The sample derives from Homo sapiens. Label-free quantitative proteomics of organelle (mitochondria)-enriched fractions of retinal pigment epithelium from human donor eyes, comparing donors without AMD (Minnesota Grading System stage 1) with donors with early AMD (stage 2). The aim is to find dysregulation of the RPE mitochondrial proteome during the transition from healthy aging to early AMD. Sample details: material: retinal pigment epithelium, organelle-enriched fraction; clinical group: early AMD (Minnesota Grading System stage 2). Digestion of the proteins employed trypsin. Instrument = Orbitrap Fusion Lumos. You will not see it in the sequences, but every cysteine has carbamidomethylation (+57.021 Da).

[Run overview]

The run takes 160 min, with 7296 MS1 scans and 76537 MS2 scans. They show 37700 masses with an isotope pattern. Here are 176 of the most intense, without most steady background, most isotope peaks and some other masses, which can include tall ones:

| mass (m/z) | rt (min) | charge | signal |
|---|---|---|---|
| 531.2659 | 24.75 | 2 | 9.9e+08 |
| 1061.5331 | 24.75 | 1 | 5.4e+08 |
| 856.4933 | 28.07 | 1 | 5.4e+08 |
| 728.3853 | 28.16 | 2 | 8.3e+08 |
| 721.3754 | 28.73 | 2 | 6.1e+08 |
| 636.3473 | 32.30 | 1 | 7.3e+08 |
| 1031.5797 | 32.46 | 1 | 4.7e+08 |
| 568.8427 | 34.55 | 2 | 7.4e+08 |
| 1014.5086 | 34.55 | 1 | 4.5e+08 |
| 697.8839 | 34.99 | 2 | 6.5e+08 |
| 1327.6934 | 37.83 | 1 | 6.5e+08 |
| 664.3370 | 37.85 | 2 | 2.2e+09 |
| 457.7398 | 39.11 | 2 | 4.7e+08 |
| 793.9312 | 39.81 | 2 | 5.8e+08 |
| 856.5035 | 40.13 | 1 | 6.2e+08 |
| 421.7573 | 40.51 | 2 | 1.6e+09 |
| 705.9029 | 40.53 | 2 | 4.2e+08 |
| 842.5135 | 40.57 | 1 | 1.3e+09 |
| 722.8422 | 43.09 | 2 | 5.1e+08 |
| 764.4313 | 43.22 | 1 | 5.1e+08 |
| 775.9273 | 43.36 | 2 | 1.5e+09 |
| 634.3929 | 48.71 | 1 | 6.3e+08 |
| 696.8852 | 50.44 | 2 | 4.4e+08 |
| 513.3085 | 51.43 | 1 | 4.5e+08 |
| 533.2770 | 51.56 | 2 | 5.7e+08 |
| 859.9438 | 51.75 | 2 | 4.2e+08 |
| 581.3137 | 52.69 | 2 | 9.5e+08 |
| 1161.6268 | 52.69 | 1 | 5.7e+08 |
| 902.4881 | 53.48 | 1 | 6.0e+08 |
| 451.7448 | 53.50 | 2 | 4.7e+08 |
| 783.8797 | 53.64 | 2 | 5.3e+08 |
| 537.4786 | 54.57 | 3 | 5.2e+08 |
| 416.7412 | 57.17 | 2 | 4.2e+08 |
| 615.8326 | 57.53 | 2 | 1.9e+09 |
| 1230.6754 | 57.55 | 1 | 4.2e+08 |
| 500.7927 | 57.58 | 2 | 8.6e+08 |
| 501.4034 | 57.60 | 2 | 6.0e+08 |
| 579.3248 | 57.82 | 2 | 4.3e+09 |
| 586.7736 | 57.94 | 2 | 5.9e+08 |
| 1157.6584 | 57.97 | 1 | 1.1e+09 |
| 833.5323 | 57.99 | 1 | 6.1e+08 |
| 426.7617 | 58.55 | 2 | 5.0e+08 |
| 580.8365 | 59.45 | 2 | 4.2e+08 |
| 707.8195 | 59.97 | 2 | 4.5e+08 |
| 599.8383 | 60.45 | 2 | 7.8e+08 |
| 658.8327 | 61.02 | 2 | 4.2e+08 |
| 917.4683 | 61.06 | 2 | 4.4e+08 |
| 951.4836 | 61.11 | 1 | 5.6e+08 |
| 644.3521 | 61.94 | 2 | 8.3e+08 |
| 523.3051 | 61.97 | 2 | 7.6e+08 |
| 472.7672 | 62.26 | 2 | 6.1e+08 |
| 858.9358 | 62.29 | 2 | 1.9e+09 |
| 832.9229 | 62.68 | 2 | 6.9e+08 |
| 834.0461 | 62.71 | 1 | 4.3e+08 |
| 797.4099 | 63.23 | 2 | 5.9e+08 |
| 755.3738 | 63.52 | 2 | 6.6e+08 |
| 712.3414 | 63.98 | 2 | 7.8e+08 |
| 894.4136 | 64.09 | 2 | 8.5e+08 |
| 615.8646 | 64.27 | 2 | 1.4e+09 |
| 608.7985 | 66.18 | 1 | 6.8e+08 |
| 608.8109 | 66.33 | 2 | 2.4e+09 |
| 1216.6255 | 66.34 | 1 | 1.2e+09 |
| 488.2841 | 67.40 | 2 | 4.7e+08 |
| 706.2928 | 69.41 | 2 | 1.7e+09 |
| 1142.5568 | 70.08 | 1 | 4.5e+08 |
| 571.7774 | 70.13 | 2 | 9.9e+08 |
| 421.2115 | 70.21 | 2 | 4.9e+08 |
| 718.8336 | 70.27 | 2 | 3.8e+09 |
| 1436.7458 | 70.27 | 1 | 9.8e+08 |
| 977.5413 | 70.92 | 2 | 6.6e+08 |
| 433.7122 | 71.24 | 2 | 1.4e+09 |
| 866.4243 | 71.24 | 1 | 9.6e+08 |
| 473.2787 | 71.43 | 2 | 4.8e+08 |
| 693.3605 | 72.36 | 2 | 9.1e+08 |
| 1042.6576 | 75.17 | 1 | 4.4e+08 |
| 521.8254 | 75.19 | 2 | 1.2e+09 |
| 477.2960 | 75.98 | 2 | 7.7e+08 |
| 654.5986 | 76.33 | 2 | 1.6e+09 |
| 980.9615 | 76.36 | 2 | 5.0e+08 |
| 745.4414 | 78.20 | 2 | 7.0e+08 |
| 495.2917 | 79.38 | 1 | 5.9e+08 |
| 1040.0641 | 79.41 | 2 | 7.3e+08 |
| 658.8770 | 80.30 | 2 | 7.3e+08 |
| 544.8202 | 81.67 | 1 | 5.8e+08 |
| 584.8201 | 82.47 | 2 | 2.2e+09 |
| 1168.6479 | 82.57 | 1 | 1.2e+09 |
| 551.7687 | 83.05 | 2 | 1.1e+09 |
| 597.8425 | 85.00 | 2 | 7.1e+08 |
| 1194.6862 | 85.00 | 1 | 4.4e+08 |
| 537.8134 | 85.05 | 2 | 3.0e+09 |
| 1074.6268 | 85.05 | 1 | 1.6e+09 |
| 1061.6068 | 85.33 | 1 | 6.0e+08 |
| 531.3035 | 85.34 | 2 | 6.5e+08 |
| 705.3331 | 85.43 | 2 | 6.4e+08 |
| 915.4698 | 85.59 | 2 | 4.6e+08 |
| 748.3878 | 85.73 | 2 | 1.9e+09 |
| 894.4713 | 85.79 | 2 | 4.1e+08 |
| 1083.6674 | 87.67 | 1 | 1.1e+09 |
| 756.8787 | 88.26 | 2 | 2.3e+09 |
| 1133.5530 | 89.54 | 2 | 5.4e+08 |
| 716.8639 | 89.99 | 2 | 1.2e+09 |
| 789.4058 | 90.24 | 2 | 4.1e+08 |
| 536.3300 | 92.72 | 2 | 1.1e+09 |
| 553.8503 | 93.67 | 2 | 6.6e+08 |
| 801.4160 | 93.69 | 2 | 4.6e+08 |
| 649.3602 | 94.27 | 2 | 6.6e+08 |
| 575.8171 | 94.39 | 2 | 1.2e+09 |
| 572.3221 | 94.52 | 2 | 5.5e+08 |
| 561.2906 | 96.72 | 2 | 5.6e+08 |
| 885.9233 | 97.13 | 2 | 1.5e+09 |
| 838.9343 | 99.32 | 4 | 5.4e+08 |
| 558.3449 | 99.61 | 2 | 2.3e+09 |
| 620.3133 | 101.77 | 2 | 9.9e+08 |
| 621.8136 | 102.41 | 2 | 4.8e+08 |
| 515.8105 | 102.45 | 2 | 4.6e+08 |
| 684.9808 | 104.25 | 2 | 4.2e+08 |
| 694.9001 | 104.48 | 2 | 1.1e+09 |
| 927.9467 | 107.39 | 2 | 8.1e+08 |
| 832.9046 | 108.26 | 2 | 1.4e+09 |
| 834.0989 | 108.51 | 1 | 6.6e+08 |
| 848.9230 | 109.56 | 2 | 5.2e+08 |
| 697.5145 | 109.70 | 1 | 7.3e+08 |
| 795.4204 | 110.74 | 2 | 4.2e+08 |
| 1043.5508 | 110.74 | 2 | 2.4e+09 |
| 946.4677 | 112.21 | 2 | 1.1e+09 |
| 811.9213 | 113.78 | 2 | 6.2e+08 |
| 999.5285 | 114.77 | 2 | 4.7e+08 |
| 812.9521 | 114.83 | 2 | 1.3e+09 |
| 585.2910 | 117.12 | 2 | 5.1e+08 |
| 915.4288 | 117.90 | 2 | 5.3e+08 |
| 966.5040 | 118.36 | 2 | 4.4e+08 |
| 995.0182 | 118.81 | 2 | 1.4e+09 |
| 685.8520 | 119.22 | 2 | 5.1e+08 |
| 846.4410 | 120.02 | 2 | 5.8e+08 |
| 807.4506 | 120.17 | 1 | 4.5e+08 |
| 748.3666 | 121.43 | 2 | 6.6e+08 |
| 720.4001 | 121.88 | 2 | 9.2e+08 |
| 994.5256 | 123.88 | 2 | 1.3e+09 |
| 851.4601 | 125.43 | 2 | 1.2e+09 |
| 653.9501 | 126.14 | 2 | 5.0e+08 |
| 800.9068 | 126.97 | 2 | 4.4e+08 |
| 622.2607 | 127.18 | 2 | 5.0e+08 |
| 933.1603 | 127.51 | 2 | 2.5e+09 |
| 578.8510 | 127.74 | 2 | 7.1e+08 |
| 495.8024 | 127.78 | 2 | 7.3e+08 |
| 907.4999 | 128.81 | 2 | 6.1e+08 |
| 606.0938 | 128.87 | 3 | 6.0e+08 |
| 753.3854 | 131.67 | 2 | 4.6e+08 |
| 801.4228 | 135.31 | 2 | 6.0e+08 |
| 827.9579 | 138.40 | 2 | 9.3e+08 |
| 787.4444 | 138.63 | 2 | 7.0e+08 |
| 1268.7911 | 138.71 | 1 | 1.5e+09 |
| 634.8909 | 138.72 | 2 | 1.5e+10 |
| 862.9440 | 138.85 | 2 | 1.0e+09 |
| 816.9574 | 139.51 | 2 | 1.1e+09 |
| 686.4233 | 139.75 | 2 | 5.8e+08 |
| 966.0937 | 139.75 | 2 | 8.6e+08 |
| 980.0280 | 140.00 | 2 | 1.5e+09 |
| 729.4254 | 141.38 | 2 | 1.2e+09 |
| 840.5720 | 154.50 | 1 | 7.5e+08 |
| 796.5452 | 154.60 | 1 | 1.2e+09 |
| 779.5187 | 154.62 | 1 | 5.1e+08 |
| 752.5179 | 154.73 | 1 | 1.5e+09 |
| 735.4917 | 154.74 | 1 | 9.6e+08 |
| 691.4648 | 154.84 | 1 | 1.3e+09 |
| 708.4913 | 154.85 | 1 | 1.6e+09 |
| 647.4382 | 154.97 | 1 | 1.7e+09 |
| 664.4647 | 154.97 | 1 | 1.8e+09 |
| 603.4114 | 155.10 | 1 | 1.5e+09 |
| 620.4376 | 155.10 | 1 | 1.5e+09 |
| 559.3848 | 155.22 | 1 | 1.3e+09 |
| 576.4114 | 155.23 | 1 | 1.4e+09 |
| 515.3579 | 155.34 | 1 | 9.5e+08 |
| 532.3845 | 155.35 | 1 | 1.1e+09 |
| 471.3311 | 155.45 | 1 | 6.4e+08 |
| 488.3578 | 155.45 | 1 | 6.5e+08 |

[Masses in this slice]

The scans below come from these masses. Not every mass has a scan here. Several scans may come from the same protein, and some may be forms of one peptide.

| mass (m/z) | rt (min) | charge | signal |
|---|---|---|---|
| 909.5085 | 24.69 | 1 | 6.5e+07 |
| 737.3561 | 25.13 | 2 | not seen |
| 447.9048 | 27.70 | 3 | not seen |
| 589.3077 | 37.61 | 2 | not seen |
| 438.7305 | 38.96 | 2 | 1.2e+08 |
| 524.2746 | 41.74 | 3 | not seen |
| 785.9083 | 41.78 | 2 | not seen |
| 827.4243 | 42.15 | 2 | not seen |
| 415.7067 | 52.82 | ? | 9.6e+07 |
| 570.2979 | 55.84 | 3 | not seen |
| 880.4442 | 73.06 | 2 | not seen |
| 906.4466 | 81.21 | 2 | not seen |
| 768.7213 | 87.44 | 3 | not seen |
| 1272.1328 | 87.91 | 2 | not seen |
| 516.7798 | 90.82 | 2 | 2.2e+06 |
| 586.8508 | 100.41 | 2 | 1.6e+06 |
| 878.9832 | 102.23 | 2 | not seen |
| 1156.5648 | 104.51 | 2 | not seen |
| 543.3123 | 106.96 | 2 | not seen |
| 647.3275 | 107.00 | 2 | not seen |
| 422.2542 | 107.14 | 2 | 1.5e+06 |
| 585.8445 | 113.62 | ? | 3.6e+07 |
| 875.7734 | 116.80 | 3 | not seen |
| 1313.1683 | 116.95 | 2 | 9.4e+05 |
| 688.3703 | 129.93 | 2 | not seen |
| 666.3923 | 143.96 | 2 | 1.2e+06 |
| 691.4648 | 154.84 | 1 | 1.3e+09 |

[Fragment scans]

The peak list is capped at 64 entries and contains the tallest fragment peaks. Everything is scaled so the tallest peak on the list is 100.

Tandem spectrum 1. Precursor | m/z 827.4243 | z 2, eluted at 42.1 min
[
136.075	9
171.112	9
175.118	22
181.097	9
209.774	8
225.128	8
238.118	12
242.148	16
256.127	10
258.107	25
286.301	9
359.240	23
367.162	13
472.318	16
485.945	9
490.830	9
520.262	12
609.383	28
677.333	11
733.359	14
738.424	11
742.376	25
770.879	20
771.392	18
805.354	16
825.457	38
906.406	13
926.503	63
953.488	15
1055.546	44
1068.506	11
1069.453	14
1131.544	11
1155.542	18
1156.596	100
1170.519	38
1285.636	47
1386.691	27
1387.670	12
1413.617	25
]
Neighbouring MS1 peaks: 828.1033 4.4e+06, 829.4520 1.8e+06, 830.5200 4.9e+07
Top candidate: LGPTETETSEHIAIR [99%]
Source protein: Synemin (SYNM, O15061)
Peak labels:
| m/z | ion |
|---|---|
| 175.118 | y1 +R |
| 359.240 | y3 +AI |
| 472.318 | y4 +I |
| 609.383 | y5 +H |
| 738.424 | y6 +E |
| 825.457 | y7 +S |
| 926.503 | y8 +T |
| 1055.546 | y9 +E |
| 1156.596 | y10 +T |
| 1285.636 | y11 +E |
| 1386.691 | y12 +T |
| 742.376 | y13^2 +P |
| 770.879 | y14^2 +G |
| 171.112 | b2 +LG |
| 733.359 | y13-18^2 |
| 238.118 | int GPT-18 |
| 256.127 | int GPT |

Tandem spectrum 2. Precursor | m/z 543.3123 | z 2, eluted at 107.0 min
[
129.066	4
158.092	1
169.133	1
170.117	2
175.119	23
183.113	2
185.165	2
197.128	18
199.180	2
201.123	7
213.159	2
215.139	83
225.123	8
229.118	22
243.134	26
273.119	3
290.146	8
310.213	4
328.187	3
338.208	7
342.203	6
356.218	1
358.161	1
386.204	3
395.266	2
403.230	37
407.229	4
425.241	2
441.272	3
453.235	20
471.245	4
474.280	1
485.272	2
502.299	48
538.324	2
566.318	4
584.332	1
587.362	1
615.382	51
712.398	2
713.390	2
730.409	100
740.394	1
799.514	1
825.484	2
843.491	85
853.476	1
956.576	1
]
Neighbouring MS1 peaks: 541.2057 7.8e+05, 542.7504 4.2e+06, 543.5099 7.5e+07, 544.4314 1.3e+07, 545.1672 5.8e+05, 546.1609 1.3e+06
Top candidate: EIIDLVLDR [99%]
Source protein: Tubulin alpha-1B chain (TUBA1B, P68363) (or a close relative)
Peak labels:
| m/z | ion |
|---|---|
| 175.119 | y1 +R |
| 290.146 | y2 +D |
| 403.230 | y3 +L |
| 502.299 | y4 +V |
| 615.382 | y5 +L |
| 730.409 | y6 +D |
| 843.491 | y7 +I |
| 956.576 | y8 +I |
| 243.134 | b2 +EI |
| 356.218 | b3 +I |
| 471.245 | b4 +D |
| 584.332 | b5 +L |
| 158.092 | y1-17 |
| 273.119 | y2-17 |
| 386.204 | y3-17 |
| 485.272 | y4-17 |
| 712.398 | y6-18 |
| 825.484 | y7-18 |
| 225.123 | b2-18 |
| 338.208 | b3-18 |
| 453.235 | b4-18 |
| 566.318 | b5-18 |
| 215.139 | a2 |
| 185.165 | int LV-28 |
| 201.123 | int ID-28 |
| 213.159 | int LV |
| 229.118 | int ID |
| 328.187 | int DLV |
| 342.203 | int IID |
| 441.272 | int IDLV |

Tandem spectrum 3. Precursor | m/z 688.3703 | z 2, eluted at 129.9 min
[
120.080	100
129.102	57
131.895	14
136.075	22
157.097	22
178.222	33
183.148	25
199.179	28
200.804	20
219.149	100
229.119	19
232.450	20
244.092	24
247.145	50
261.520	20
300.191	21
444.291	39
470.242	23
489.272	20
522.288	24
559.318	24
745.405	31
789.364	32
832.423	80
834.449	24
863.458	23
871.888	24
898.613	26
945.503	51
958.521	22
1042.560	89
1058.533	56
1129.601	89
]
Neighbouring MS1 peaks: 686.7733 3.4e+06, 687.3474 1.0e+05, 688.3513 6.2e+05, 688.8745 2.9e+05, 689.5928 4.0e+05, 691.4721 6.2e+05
Top candidate: FVSPLSWDLVGR [99%]
Source protein: Phospholipid-transporting ATPase ABCA1 (ABCA1, O95477)
Peak labels:
| m/z | ion |
|---|---|
| 444.291 | y4 |
| 559.318 | y5 +D |
| 745.405 | y6 +W |
| 832.423 | y7 +S |
| 945.503 | y8 +L |
| 1042.560 | y9 +P |
| 1129.601 | y10 +S |
| 247.145 | b2 +FV |
| 219.149 | a2 |
| 129.102 | int VG-28 |
| 157.097 | int VG |
| 229.119 | int DL |
| 120.080 | imm F |

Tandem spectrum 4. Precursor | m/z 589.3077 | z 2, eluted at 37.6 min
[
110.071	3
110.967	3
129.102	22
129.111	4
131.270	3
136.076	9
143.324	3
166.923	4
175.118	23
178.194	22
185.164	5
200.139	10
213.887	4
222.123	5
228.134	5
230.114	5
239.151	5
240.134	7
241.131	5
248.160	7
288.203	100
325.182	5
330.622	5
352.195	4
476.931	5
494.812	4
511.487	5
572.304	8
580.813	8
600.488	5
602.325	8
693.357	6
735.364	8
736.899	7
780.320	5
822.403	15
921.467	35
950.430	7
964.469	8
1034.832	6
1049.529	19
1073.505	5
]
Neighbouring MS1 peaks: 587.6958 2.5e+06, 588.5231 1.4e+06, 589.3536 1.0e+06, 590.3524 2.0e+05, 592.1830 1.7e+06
Top candidate: KQVEELFER [90%]; else KQRM(ox)NTDIR [5%]
The fragments do not clearly separate these candidates.
Peak labels (best match):
| m/z | ion |
|---|---|
| 175.118 | y1 +R |
| 693.357 | y5 |
| 822.403 | y6 +E |
| 921.467 | y7 +V |
| 1049.529 | y8 +Q |
| 239.151 | b2-18 |
| 240.134 | b2-17 |

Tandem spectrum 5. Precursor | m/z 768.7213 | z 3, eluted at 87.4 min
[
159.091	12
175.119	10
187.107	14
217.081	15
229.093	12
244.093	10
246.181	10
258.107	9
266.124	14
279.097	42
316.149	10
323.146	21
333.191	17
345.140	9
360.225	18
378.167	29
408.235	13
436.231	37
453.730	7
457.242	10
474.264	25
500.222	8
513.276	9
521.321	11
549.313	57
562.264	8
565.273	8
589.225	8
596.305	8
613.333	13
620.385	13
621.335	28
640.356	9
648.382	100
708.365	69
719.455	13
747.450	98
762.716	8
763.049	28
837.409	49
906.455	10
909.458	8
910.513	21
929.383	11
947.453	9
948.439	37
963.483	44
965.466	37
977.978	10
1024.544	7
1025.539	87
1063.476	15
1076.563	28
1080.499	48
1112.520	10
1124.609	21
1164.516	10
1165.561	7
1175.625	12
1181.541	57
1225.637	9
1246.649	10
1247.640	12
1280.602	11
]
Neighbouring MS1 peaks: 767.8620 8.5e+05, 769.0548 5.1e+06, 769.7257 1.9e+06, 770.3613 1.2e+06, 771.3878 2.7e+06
Top candidate: QGCKNEEVLAVLGHELGHWK [90%]
Source protein: CAAX prenyl protease 1 homolog (ZMPSTE24, O75844)
Peak labels:
| m/z | ion |
|---|---|
| 333.191 | y2 +WK |
| 640.356 | y5 +LGH |
| 906.455 | y7 +HE |
| 453.730 | y7^2 |
| 963.483 | y8 +G |
| 1076.563 | y9 +L |
| 1175.625 | y10 +V |
| 1246.649 | y11 +A |
| 565.273 | b10^2 |
| 229.093 | b4-17^2 |
| 909.458 | b17-17^2 |
| 977.978 | b18-17^2 |
| 762.716 | prec-18^3 |
| 763.049 | prec-17^3 |
| 159.091 | imm W |
Probably mixed in: GAHGIIVVYDVTDQESFNNVK, 3+, precursor 769.05. Ions: y2 246.181, b3 266.124, b4 323.146, y3 360.225, b5 436.231, y4 474.264, b6 549.313, y5 621.335, b7 648.382, y6 708.365, b8 747.450, y7 837.409, b9 910.513, y8 965.466, b10 1025.539, y9 1080.499, b11 1124.609, y10 1181.541, y11 1280.602

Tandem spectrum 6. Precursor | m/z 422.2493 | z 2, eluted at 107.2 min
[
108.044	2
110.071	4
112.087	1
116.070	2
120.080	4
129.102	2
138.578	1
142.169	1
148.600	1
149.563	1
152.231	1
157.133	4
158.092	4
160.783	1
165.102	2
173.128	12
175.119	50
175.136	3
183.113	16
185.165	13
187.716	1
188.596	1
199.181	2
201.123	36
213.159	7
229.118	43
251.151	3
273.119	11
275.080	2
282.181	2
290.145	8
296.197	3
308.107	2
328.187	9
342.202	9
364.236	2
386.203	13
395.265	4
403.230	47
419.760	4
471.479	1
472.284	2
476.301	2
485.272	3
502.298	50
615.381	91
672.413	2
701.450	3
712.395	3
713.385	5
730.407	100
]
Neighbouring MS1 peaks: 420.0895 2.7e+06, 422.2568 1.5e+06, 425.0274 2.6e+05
Relative to scan 2, this peptide measures about 242.13 Da lighter. Recurring here: that scan's y1, y2, y3, y4, y5 and y6. Moved by the same mass: scan 2's b4 to 229.118 (b2 here), b5 to 342.202 (b3 here).
Top candidate: IDLVLDR [99%]
Source protein: Tubulin alpha-1B chain (TUBA1B, P68363) (or a close relative)
Peak labels:
| m/z | ion |
|---|---|
| 175.119 | y1 +R |
| 290.145 | y2 +D |
| 403.230 | y3 +L |
| 502.298 | y4 +V |
| 615.381 | y5 +L |
| 730.407 | y6 +D |
| 229.118 | b2 +ID |
| 342.202 | b3 +L |
| 158.092 | y1-17 |
| 273.119 | y2-17 |
| 386.203 | y3-17 |
| 485.272 | y4-17 |
| 712.395 | y6-18 |
| 713.385 | y6-17 |
| 201.123 | a2 |
| 185.165 | int LV-28 |
| 213.159 | int LV |
| 328.187 | int DLV |
| 112.087 | imm R-17 |

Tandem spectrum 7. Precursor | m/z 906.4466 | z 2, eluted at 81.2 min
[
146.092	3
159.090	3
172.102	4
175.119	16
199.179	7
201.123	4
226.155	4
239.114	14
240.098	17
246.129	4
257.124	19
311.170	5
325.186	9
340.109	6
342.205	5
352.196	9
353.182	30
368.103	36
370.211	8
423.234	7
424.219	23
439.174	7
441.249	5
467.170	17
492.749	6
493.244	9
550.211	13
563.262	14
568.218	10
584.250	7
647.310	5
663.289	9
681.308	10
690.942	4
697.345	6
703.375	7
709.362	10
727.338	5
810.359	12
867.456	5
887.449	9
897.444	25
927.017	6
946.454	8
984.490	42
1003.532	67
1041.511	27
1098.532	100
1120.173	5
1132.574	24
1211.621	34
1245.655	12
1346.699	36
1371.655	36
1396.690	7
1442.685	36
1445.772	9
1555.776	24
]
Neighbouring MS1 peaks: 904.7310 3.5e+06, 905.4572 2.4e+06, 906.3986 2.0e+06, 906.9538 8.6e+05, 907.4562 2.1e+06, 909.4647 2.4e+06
Top candidate: QQIACIGGPPNICLDR [99%]
Source protein: Signal transducer and activator of transcription 3 (STAT3, P40763)
Peak labels:
| m/z | ion |
|---|---|
| 175.119 | y1 +R |
| 563.262 | y4 +CLD |
| 887.449 | y7 +PNI |
| 984.490 | y8 +P |
| 492.749 | y8^2 |
| 1041.511 | y9 +G |
| 1098.532 | y10 +G |
| 1211.621 | y11 +I |
| 1371.655 | y12 +C |
| 1442.685 | y13 +A |
| 1555.776 | y14 +I |
| 257.124 | b2 +QQ |
| 370.211 | b3 +I |
| 441.249 | b4 +A |
| 239.114 | b2-18 |
| 240.098 | b2-17 |
| 352.196 | b3-18 |
| 353.182 | b3-17 |
| 423.234 | b4-18 |
| 424.219 | b4-17 |
| 584.250 | b5-17 |
| 697.345 | b6-17 |
| 897.444 | prec-18^2 |
| 325.186 | int PNI |

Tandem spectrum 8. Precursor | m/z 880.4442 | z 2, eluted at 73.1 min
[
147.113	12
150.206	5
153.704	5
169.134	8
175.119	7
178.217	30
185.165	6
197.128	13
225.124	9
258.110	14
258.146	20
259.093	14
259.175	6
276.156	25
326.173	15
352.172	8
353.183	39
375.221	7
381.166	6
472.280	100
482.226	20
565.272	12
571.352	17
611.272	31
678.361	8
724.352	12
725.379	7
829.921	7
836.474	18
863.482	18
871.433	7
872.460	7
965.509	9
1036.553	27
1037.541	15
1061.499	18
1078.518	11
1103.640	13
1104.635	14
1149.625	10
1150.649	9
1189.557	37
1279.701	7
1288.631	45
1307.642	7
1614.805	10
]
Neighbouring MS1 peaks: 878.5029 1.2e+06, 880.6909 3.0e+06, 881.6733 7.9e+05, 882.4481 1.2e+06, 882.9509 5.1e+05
Top candidate: (pyro)-QLQEELAEHQVPVEK [99%]
Source protein: Microtubule-actin cross-linking factor 1, isoforms 1/2/3/4/5 (MACF1, Q9UPN3)
Peak labels:
| m/z | ion |
|---|---|
| 147.113 | y1 +K |
| 276.156 | y2 +E |
| 375.221 | y3 +V |
| 472.280 | y4 +P |
| 571.352 | y5 +V |
| 836.474 | y7 +HQ |
| 965.509 | y8 +E |
| 1036.553 | y9 +A |
| 1149.625 | y10 +L |
| 225.124 | b2 +(pyro)-QL |
| 353.183 | b3 +Q |
| 482.226 | b4 +E |
| 611.272 | b5 +E |
| 724.352 | b6 +L |
| 1061.499 | b9 +AEH |
| 1189.557 | b10 +Q |
| 1288.631 | b11 +V |
| 258.146 | y2-18 |
| 197.128 | a2 |
| 871.433 | prec-18^2 |
| 258.110 | int QE |
| 259.093 | int EE |
| 326.173 | int PVE |

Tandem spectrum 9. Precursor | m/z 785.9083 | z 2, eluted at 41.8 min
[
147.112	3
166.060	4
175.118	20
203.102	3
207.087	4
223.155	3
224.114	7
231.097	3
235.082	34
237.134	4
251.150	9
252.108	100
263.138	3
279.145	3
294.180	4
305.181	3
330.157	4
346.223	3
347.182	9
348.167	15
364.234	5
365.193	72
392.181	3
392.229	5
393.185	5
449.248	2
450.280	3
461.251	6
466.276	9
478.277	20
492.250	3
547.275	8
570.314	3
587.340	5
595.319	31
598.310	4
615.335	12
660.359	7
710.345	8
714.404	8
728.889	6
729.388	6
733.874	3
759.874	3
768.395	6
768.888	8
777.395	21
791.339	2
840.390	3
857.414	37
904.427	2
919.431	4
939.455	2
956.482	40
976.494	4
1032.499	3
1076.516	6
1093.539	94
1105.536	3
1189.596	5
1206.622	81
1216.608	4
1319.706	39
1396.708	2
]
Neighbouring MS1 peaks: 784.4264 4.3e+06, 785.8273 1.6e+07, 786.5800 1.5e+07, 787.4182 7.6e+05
Top candidate: NHLLHVFDEYKR [99%]
Source protein: Annexin A4 (ANXA4, P09525)
Peak labels:
| m/z | ion |
|---|---|
| 175.118 | y1 +R |
| 466.276 | y3 +YK |
| 595.319 | y4 +E |
| 710.345 | y5 +D |
| 857.414 | y6 +F |
| 956.482 | y7 +V |
| 1093.539 | y8 +H |
| 547.275 | y8^2 |
| 1206.622 | y9 +L |
| 1319.706 | y10 +L |
| 660.359 | y10^2 |
| 728.889 | y11^2 +H |
| 252.108 | b2 +NH |
| 365.193 | b3 +L |
| 478.277 | b4 +L |
| 615.335 | b5 +H |
| 714.404 | b6 +V |
| 976.494 | b8 +FD |
| 1105.536 | b9 +E |
| 1396.708 | b11 +YK |
| 449.248 | y3-17 |
| 840.390 | y6-17 |
| 939.455 | y7-17 |
| 1076.516 | y8-17 |
| 1189.596 | y9-17 |
| 235.082 | b2-17 |
| 347.182 | b3-18 |
| 348.167 | b3-17 |
| 461.251 | b4-17 |
| 598.310 | b5-17 |
| 224.114 | a2 |
| 450.280 | a4 |
| 587.340 | a5 |
| 777.395 | prec-17^2 |
| 223.155 | int HL-28 |
| 237.134 | int HV |
| 251.150 | int HL |
| 364.234 | int HLL |
| 729.388 | y11^2+i |

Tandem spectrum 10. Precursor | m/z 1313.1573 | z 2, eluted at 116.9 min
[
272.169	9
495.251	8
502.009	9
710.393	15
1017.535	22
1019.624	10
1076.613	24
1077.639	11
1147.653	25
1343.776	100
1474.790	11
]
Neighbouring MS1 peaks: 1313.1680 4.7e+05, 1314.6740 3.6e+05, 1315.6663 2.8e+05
Top candidate: IYAEDPSNNFMPVAGPLVHLSTPR [90%]
Source protein: Methylcrotonoyl-CoA carboxylase subunit alpha, mitochondrial (MCCC1, Q96RQ3)
Peak labels:
| m/z | ion |
|---|---|
| 272.169 | y2 +PR |
| 710.393 | y6 |
| 1076.613 | y10 |
| 1147.653 | y11 +A |
| 1343.776 | y13 +PV |
| 1017.535 | y19^2 |

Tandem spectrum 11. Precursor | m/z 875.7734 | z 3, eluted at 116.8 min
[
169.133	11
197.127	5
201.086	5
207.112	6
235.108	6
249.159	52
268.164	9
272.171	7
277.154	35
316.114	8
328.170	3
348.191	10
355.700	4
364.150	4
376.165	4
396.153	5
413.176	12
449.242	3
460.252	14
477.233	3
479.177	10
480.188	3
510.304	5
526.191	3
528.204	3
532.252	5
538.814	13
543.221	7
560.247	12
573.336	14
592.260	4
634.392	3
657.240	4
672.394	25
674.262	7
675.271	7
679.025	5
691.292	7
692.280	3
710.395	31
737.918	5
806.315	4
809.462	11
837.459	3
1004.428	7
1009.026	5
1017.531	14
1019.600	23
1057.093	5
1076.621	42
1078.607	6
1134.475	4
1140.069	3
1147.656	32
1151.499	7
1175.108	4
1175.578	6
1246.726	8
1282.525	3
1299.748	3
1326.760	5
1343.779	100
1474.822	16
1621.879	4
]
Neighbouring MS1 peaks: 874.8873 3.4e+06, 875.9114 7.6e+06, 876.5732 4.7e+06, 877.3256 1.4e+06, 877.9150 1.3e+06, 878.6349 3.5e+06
Same neutral mass as scan 10, at another charge and at about the same time. The peaks in common include scan 10's y2, y6, y10, y11, y13 and y19^2.
Top candidate: IYAEDPSNNFMPVAGPLVHLSTPR [99%]
Source protein: Methylcrotonoyl-CoA carboxylase subunit alpha, mitochondrial (MCCC1, Q96RQ3)
Peak labels:
| m/z | ion |
|---|---|
| 272.171 | y2 +PR |
| 460.252 | y4 +ST |
| 573.336 | y5 +L |
| 710.395 | y6 +H |
| 355.700 | y6^2 |
| 809.462 | y7 +V |
| 1019.600 | y9 +PL |
| 510.304 | y9^2 |
| 1076.621 | y10 +G |
| 538.814 | y10^2 |
| 1147.656 | y11 +A |
| 1246.726 | y12 +V |
| 1343.779 | y13 +P |
| 672.394 | y13^2 |
| 1474.822 | y14 +M |
| 737.918 | y14^2 |
| 1621.879 | y15 +F |
| 1017.531 | y19^2 |
| 277.154 | b2 +IY |
| 348.191 | b3 +A |
| 477.233 | b4 +E |
| 592.260 | b5 +D |
| 1004.428 | b9 |
| 1151.499 | b10 +F |
| 1326.760 | y13-17 |
| 1009.026 | y19-17^2 |
| 1134.475 | b10-17 |
| 249.159 | a2 |
| 449.242 | a4 |
| 169.133 | int PV-28 |
| 197.127 | int PV |
| 201.086 | int AE |
| 207.112 | int YA-28 |
| 235.108 | int YA |
| 268.164 | int PVA |
| 316.114 | int AED |
| 328.170 | int MPV |
| 364.150 | int YAE |
| 413.176 | int PSNN |
| 479.177 | int YAED |
| 560.247 | int PSNNF |

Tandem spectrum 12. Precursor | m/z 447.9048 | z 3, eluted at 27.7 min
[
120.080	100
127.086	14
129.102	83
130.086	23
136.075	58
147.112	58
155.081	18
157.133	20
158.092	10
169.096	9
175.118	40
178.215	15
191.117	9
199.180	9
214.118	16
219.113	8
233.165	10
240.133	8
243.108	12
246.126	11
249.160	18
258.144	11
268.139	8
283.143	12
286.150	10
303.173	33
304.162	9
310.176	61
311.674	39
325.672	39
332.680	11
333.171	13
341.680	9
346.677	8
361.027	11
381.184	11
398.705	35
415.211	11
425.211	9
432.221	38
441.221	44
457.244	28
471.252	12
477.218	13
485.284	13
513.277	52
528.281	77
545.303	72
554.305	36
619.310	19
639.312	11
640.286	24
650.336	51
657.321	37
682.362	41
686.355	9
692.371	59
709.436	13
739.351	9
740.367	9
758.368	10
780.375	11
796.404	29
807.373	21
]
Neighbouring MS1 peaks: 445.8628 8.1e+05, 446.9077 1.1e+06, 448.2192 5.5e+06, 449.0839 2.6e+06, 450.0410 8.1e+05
Top candidate: QRVEHFLEQR [99%]
Source protein: Receptor expression-enhancing protein 6 (REEP6, Q96HR9)
Peak labels:
| m/z | ion |
|---|---|
| 175.118 | y1 +R |
| 303.173 | y2 +Q |
| 432.221 | y3 +E |
| 545.303 | y4 +L |
| 692.371 | y5 +F |
| 513.277 | b4 |
| 650.336 | b5 +H |
| 325.672 | b5^2 |
| 158.092 | y1-17 |
| 286.150 | y2-17 |
| 528.281 | y4-17 |
| 268.139 | b2-17 |
| 780.375 | b6-17 |
| 485.284 | a4 |
| 120.080 | imm F |

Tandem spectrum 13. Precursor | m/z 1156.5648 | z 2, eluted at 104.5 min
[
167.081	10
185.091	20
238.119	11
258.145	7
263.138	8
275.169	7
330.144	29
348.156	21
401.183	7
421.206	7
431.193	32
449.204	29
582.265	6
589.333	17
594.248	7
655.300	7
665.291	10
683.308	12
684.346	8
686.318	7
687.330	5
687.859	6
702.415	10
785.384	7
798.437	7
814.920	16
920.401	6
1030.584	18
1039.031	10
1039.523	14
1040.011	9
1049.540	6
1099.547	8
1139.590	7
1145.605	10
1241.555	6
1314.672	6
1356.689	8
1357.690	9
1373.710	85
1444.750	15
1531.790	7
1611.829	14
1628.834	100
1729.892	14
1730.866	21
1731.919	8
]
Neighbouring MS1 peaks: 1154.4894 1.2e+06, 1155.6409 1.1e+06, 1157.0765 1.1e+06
Top candidate: no confident match
Some peaks fit a peptide that may have been co-isolated: YAPSYTPSAPMDTNLLSNIQK, 2+, precursor 1156.07. Ions: y2 275.169, y5 589.333, b6 683.308, y6 702.415, y9 1030.584, y12 1373.710, y13 1444.750, y15 1628.834

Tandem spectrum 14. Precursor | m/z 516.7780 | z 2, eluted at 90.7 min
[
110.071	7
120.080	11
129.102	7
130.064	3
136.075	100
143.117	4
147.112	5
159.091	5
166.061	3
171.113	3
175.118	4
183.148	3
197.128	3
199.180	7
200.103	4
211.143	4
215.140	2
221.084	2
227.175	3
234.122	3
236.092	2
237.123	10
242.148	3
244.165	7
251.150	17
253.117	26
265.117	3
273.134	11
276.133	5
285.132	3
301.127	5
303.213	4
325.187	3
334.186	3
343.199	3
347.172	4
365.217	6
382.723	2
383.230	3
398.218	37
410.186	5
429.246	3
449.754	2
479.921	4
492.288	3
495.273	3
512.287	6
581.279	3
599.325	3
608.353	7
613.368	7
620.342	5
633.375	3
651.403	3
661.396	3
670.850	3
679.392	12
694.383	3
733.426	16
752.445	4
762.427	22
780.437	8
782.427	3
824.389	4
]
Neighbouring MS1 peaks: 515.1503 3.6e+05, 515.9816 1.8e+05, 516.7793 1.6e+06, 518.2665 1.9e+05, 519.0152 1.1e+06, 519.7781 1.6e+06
Top candidate: IHFPLATYA [99%]
Source protein: Tubulin alpha-1B chain (TUBA1B, P68363) (or a close relative)
Peak labels:
| m/z | ion |
|---|---|
| 253.117 | y2 +YA |
| 251.150 | b2 +IH |
| 398.218 | b3 +F |
| 495.273 | b4 +P |
| 608.353 | b5 +L |
| 679.392 | b6 +A |
| 780.437 | b7 +T |
| 762.427 | b7-18 |
| 752.445 | a7 |
| 183.148 | int PL-28 |
| 211.143 | int PL |
| 237.123 | int TY-28 |
| 265.117 | int TY |
| 285.132 | int HF |
| 383.230 | int PLAT |
| 429.246 | int FPLA |
| 110.071 | imm H |
| 120.080 | imm F |
| 136.075 | imm Y |

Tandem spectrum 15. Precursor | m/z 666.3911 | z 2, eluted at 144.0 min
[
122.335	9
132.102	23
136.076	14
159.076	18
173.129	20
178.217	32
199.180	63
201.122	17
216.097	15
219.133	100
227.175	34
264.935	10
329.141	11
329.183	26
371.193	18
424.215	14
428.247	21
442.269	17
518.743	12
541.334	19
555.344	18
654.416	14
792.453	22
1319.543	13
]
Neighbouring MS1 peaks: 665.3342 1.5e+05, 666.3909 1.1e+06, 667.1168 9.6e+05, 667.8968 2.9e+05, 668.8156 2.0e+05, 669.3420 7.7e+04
Top candidate: LISQIVSSITASL [99%]
Source protein: Tubulin alpha-1B chain (TUBA1B, P68363) (or a close relative)
Peak labels:
| m/z | ion |
|---|---|
| 132.102 | y1 +L |
| 219.133 | y2 +S |
| 227.175 | b2 +LI |
| 442.269 | b4 +SQ |
| 555.344 | b5 +I |
| 654.416 | b6 +V |
| 201.122 | y2-18 |
| 199.180 | a2 |
| 159.076 | int AS |
| 216.097 | int SQ |
| 329.183 | int ISQ |
| 428.247 | int SQIV |

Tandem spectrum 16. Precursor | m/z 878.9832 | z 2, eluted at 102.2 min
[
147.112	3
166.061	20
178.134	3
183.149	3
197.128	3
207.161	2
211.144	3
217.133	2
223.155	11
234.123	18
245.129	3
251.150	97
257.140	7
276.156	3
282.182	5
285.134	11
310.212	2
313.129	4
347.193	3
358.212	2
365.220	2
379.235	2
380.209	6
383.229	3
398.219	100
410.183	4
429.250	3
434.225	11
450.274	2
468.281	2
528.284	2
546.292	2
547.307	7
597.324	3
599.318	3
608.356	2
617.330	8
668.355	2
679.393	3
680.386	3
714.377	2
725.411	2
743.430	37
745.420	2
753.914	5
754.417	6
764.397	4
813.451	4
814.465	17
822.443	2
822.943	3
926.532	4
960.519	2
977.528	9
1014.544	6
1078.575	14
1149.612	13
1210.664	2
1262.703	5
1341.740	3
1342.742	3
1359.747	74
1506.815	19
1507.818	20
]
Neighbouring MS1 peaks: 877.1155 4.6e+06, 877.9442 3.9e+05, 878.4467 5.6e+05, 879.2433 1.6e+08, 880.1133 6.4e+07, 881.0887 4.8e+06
Relative to scan 14, the neutral mass is about 724.41 Da heavier. The peaks in common include scan 14's b2, b3, b5 and b6. Moved by the same mass: scan 14's y2 to 977.528 (y9 here).
Top candidate: IHFPLATYAPVISAEK [99%]
Source protein: Tubulin alpha-1B chain (TUBA1B, P68363) (or a close relative)
Peak labels:
| m/z | ion |
|---|---|
| 147.112 | y1 +K |
| 276.156 | y2 +E |
| 347.193 | y3 +A |
| 434.225 | y4 +S |
| 547.307 | y5 +I |
| 743.430 | y7 +PV |
| 814.465 | y8 +A |
| 977.528 | y9 +Y |
| 1078.575 | y10 +T |
| 1149.612 | y11 +A |
| 1262.703 | y12 +L |
| 1359.747 | y13 +P |
| 680.386 | y13^2 |
| 1506.815 | y14 +F |
| 753.914 | y14^2 |
| 822.443 | y15^2 +H |
| 251.150 | b2 +IH |
| 398.219 | b3 +F |
| 608.356 | b5 +PL |
| 679.393 | b6 +A |
| 1014.544 | b9 +TYA |
| 1210.664 | b11 +PV |
| 725.411 | y7-18 |
| 1341.740 | y13-18 |
| 380.209 | b3-18 |
| 223.155 | a2 |
| 183.149 | int PL-28 |
| 197.128 | int PV |
| 211.144 | int PL |
| 217.133 | int FP-28 |
| 245.129 | int FP |
| 257.140 | int HF-28 |
| 282.182 | int PLA |
| 285.134 | int HF |
| 310.212 | int PVI |
| 358.212 | int FPL |
| 383.229 | int PLAT |
| 429.250 | int FPLA |
| 468.281 | int PVISA |
| 546.292 | int PLATY |
| 597.324 | int PVISAE |
| 617.330 | int PLATYA |
| 754.417 | y14^2+i |
| 822.943 | y15^2+i |
| 1342.742 | y13-18+i |
| 1507.818 | y14+i |

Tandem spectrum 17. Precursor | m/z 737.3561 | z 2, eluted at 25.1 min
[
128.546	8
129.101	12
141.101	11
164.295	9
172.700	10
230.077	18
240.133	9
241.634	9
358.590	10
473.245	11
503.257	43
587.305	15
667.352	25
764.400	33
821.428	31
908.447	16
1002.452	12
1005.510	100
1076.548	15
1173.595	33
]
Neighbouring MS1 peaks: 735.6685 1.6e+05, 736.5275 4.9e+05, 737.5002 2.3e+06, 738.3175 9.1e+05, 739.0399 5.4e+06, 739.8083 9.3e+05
Top candidate: GDGAPAPSGPPPPGSGR [99%]
Source protein: Receptor expression-enhancing protein 1 (REEP1, Q9H902)
Peak labels:
| m/z | ion |
|---|---|
| 473.245 | y5 |
| 667.352 | y7 +PP |
| 764.400 | y8 +P |
| 821.428 | y9 +G |
| 908.447 | y10 +S |
| 1005.510 | y11 +P |
| 503.257 | y11^2 |
| 1076.548 | y12 +A |
| 1173.595 | y13 +P |
| 587.305 | y13^2 |
| 230.077 | b3 +GDG |
| 240.133 | int APA |

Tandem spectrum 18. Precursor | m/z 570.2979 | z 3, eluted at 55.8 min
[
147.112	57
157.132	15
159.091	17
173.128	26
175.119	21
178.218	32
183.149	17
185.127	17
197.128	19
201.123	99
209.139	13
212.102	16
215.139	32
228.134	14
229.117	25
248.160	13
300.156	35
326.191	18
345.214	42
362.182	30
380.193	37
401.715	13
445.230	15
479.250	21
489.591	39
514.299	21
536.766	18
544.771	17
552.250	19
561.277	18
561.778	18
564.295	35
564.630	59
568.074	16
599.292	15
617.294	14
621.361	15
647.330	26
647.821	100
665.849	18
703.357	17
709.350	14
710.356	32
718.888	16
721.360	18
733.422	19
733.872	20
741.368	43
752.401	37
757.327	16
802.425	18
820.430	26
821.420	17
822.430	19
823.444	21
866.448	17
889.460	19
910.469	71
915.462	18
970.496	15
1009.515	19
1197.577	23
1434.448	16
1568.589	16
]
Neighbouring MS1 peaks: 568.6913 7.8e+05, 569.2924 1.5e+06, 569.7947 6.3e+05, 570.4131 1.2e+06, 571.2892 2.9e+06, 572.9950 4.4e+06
Top candidate: ELHVQNVHMYLPTK [99%]
Source protein: Phosphorylase b kinase regulatory subunit alpha, skeletal muscle isoform (PHKA1, P46020)
Peak labels:
| m/z | ion |
|---|---|
| 147.112 | y1 +K |
| 248.160 | y2 +T |
| 345.214 | y3 +P |
| 621.361 | y5 +YL |
| 752.401 | y6 +M |
| 889.460 | y7 +H |
| 445.230 | y7^2 |
| 733.872 | y12^2 |
| 489.591 | y12^3 |
| 380.193 | b3 +ELH |
| 721.360 | b6 +VQN |
| 820.430 | b7 +V |
| 479.250 | b8^2 +H |
| 544.771 | b9^2 +M |
| 362.182 | b3-18 |
| 703.357 | b6-18 |
| 802.425 | b7-18 |
| 401.715 | b7-18^2 |
| 617.294 | b10-18^2 |
| 215.139 | a2 |
| 564.295 | prec-18^3 |
| 564.630 | prec-17^3 |

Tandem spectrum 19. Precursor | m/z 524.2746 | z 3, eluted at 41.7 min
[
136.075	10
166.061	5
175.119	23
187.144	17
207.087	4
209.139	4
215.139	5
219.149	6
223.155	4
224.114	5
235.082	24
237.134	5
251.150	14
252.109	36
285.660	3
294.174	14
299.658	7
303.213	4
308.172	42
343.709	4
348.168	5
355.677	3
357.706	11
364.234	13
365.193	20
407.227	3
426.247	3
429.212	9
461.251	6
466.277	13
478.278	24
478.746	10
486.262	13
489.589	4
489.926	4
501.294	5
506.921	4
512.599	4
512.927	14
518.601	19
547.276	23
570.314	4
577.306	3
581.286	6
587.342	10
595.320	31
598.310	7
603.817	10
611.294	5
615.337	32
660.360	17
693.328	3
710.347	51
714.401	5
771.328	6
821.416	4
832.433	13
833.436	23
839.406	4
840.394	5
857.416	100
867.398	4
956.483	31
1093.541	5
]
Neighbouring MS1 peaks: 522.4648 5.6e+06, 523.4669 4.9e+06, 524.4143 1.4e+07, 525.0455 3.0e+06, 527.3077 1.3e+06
The same neutral mass as scan 9, in a different charge state and at about the same time. Shared peaks include scan 9's y3, y4, y5, y6, y7, y8, y8^2 and y10^2.
Top candidate: NHLLHVFDEYKR [99%]
Source protein: Annexin A4 (ANXA4, P09525)
Peak labels:
| m/z | ion |
|---|---|
| 175.119 | y1 +R |
| 303.213 | y2 +K |
| 466.277 | y3 +Y |
| 595.320 | y4 +E |
| 710.347 | y5 +D |
| 355.677 | y5^2 |
| 857.416 | y6 +F |
| 429.212 | y6^2 |
| 956.483 | y7 +V |
| 478.746 | y7^2 |
| 1093.541 | y8 +H |
| 547.276 | y8^2 |
| 603.817 | y9^2 +L |
| 660.360 | y10^2 +L |
| 486.262 | y11^3 +H |
| 252.109 | b2 +NH |
| 365.193 | b3 +L |
| 478.278 | b4 +L |
| 615.337 | b5 +H |
| 308.172 | b5^2 |
| 714.401 | b6 +V |
| 357.706 | b6^2 |
| 577.306 | y4-18 |
| 839.406 | y6-18 |
| 840.394 | y6-17 |
| 235.082 | b2-17 |
| 348.168 | b3-17 |
| 461.251 | b4-17 |
| 598.310 | b5-17 |
| 299.658 | b5-17^2 |
| 224.114 | a2 |
| 587.342 | a5 |
| 518.601 | prec-17^3 |
| 209.139 | int HV-28 |
| 223.155 | int HL-28 |
| 237.134 | int HV |
| 251.150 | int HL |
| 364.234 | int HLL |
| 501.294 | int HLLH |
| 136.075 | imm Y |

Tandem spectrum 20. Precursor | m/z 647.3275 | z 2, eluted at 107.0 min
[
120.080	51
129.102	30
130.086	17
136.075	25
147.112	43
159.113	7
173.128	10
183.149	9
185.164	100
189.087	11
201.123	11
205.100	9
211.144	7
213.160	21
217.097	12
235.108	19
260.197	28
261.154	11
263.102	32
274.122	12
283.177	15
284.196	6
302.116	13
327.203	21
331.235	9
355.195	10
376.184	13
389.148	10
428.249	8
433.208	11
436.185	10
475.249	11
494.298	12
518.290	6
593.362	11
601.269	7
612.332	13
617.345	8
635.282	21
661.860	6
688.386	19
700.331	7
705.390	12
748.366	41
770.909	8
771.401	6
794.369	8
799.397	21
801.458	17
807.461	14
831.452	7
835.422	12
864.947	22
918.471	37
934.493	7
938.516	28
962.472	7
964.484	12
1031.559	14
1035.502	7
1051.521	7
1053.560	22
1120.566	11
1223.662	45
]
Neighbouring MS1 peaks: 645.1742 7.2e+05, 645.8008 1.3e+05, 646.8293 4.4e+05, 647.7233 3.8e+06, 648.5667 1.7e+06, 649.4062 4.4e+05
Top candidate: FDLGIICVDNK [99%]
Source protein: Endoribonuclease YbeY (YBEY, P58557)
Peak labels:
| m/z | ion |
|---|---|
| 147.112 | y1 +K |
| 261.154 | y2 +N |
| 475.249 | y4 +VD |
| 635.282 | y5 +C |
| 748.366 | y6 +I |
| 1031.559 | y9 +LGI |
| 263.102 | b2 +FD |
| 376.184 | b3 +L |
| 433.208 | b4 +G |
| 918.471 | b8 |
| 129.102 | y1-18 |
| 130.086 | y1-17 |
| 235.108 | a2 |
| 284.196 | int LGI |
| 120.080 | imm F |
Probably mixed in: VISTMSVGIDHLALDEIK, 3+, precursor 647.68. Ions: b2 213.160, y2 260.197, y5 617.345, y6 688.386, y9 1053.560, y11 1223.662

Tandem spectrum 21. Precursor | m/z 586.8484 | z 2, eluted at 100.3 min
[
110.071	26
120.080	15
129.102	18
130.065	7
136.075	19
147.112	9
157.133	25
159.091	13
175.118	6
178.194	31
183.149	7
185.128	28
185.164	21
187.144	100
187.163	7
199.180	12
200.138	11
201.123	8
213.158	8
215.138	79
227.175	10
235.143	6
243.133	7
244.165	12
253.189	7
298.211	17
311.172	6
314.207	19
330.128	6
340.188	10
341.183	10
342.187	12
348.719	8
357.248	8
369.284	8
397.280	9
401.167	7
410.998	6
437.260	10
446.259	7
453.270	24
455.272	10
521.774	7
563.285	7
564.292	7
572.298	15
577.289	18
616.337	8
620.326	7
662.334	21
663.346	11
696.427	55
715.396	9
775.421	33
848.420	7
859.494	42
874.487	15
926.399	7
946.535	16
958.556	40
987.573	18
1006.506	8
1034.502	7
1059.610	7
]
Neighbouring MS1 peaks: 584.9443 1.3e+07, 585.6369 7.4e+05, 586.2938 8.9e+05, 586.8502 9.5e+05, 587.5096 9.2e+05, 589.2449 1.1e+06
Top candidate: TLVYPLELPK [99%]
Source protein: Semaphorin-4C (SEMA4C, Q9C0C4)
Peak labels:
| m/z | ion |
|---|---|
| 147.112 | y1 +K |
| 244.165 | y2 +P |
| 357.248 | y3 +L |
| 696.427 | y6 +PLE |
| 348.719 | y6^2 |
| 859.494 | y7 +Y |
| 958.556 | y8 +V |
| 215.138 | b2 +TL |
| 314.207 | b3 +V |
| 129.102 | y1-18 |
| 187.144 | a2 |
| 340.188 | int PLE |
| 453.270 | int PLEL |
| 136.075 | imm Y |
Probably mixed in: LALVISELEGK, 2+, precursor 586.35. Ions: b2 185.128, b3 298.211, b4 397.280, y4 446.259, y6 662.334, y7 775.421, y8 874.487, y9 987.573

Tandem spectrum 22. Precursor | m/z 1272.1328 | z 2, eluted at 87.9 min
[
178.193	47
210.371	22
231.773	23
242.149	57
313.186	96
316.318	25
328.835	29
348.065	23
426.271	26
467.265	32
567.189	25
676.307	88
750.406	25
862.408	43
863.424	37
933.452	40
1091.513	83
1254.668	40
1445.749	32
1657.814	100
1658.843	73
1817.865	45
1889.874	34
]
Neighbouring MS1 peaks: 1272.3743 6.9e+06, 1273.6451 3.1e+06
Top candidate: IQALQTACPDLQLSAASVGNCPTK [90%]
Source protein: Pericentriolar material 1 protein (PCM1, Q15154)
Peak labels:
| m/z | ion |
|---|---|
| 676.307 | y6 |
| 862.408 | y8 +SV |
| 933.452 | y9 +A |
| 1091.513 | y11 +SA |
| 1445.749 | y14 +LQL |
| 1657.814 | y16 +PD |
| 1817.865 | y17 +C |
| 242.149 | b2 +IQ |
| 313.186 | b3 +A |
| 426.271 | b4 +L |

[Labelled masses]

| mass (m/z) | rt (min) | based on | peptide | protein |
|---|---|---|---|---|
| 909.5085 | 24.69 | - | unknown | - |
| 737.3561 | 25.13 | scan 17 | GDGAPAPSGPPPPGSGR | REEP1 |
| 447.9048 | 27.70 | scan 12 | QRVEHFLEQR | REEP6 |
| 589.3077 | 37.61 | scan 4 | KQVEELFER | - |
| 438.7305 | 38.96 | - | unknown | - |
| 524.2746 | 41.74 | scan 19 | NHLLHVFDEYKR | ANXA4 |
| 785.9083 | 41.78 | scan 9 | NHLLHVFDEYKR | ANXA4 |
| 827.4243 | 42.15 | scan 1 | LGPTETETSEHIAIR | SYNM |
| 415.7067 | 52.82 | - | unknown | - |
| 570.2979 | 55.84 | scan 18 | ELHVQNVHMYLPTK | PHKA1 |
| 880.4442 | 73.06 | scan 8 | (pyro)-QLQEELAEHQVPVEK | MACF1 |
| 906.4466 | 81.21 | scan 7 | QQIACIGGPPNICLDR | STAT3 |
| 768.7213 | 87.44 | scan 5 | QGCKNEEVLAVLGHELGHWK | ZMPSTE24 |
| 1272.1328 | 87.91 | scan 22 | IQALQTACPDLQLSAASVGNCPTK | PCM1 |
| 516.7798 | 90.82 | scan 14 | IHFPLATYA | TUBA1B (or a close relative) |
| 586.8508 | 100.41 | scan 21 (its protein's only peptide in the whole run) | TLVYPLELPK | SEMA4C (rests on one peptide) |
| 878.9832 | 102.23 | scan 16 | IHFPLATYAPVISAEK | TUBA1B (or a close relative) |
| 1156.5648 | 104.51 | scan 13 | unknown | - |
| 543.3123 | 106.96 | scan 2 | EIIDLVLDR | TUBA1B (or a close relative) |
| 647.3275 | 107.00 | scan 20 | FDLGIICVDNK | YBEY |
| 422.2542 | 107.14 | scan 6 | IDLVLDR | TUBA1B (or a close relative) |
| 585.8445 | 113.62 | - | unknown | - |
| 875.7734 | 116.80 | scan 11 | IYAEDPSNNFMPVAGPLVHLSTPR | MCCC1 |
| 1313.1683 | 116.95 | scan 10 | IYAEDPSNNFMPVAGPLVHLSTPR | MCCC1 |
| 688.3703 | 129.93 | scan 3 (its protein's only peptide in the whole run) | FVSPLSWDLVGR | ABCA1 (rests on one peptide) |
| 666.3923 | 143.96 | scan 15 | LISQIVSSITASL | TUBA1B (or a close relative) |
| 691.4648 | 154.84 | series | likely a PEG-type polymer or detergent, one of a series with steps of C2H4O | - |

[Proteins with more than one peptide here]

- Scans 2, 6, 14, 15 and 16: 5 peptides of Tubulin alpha-1B chain (TUBA1B, P68363). These scans cover residues 113-121, 230-242 and 265-280 of its 451 residues. Each could also come from a close relative.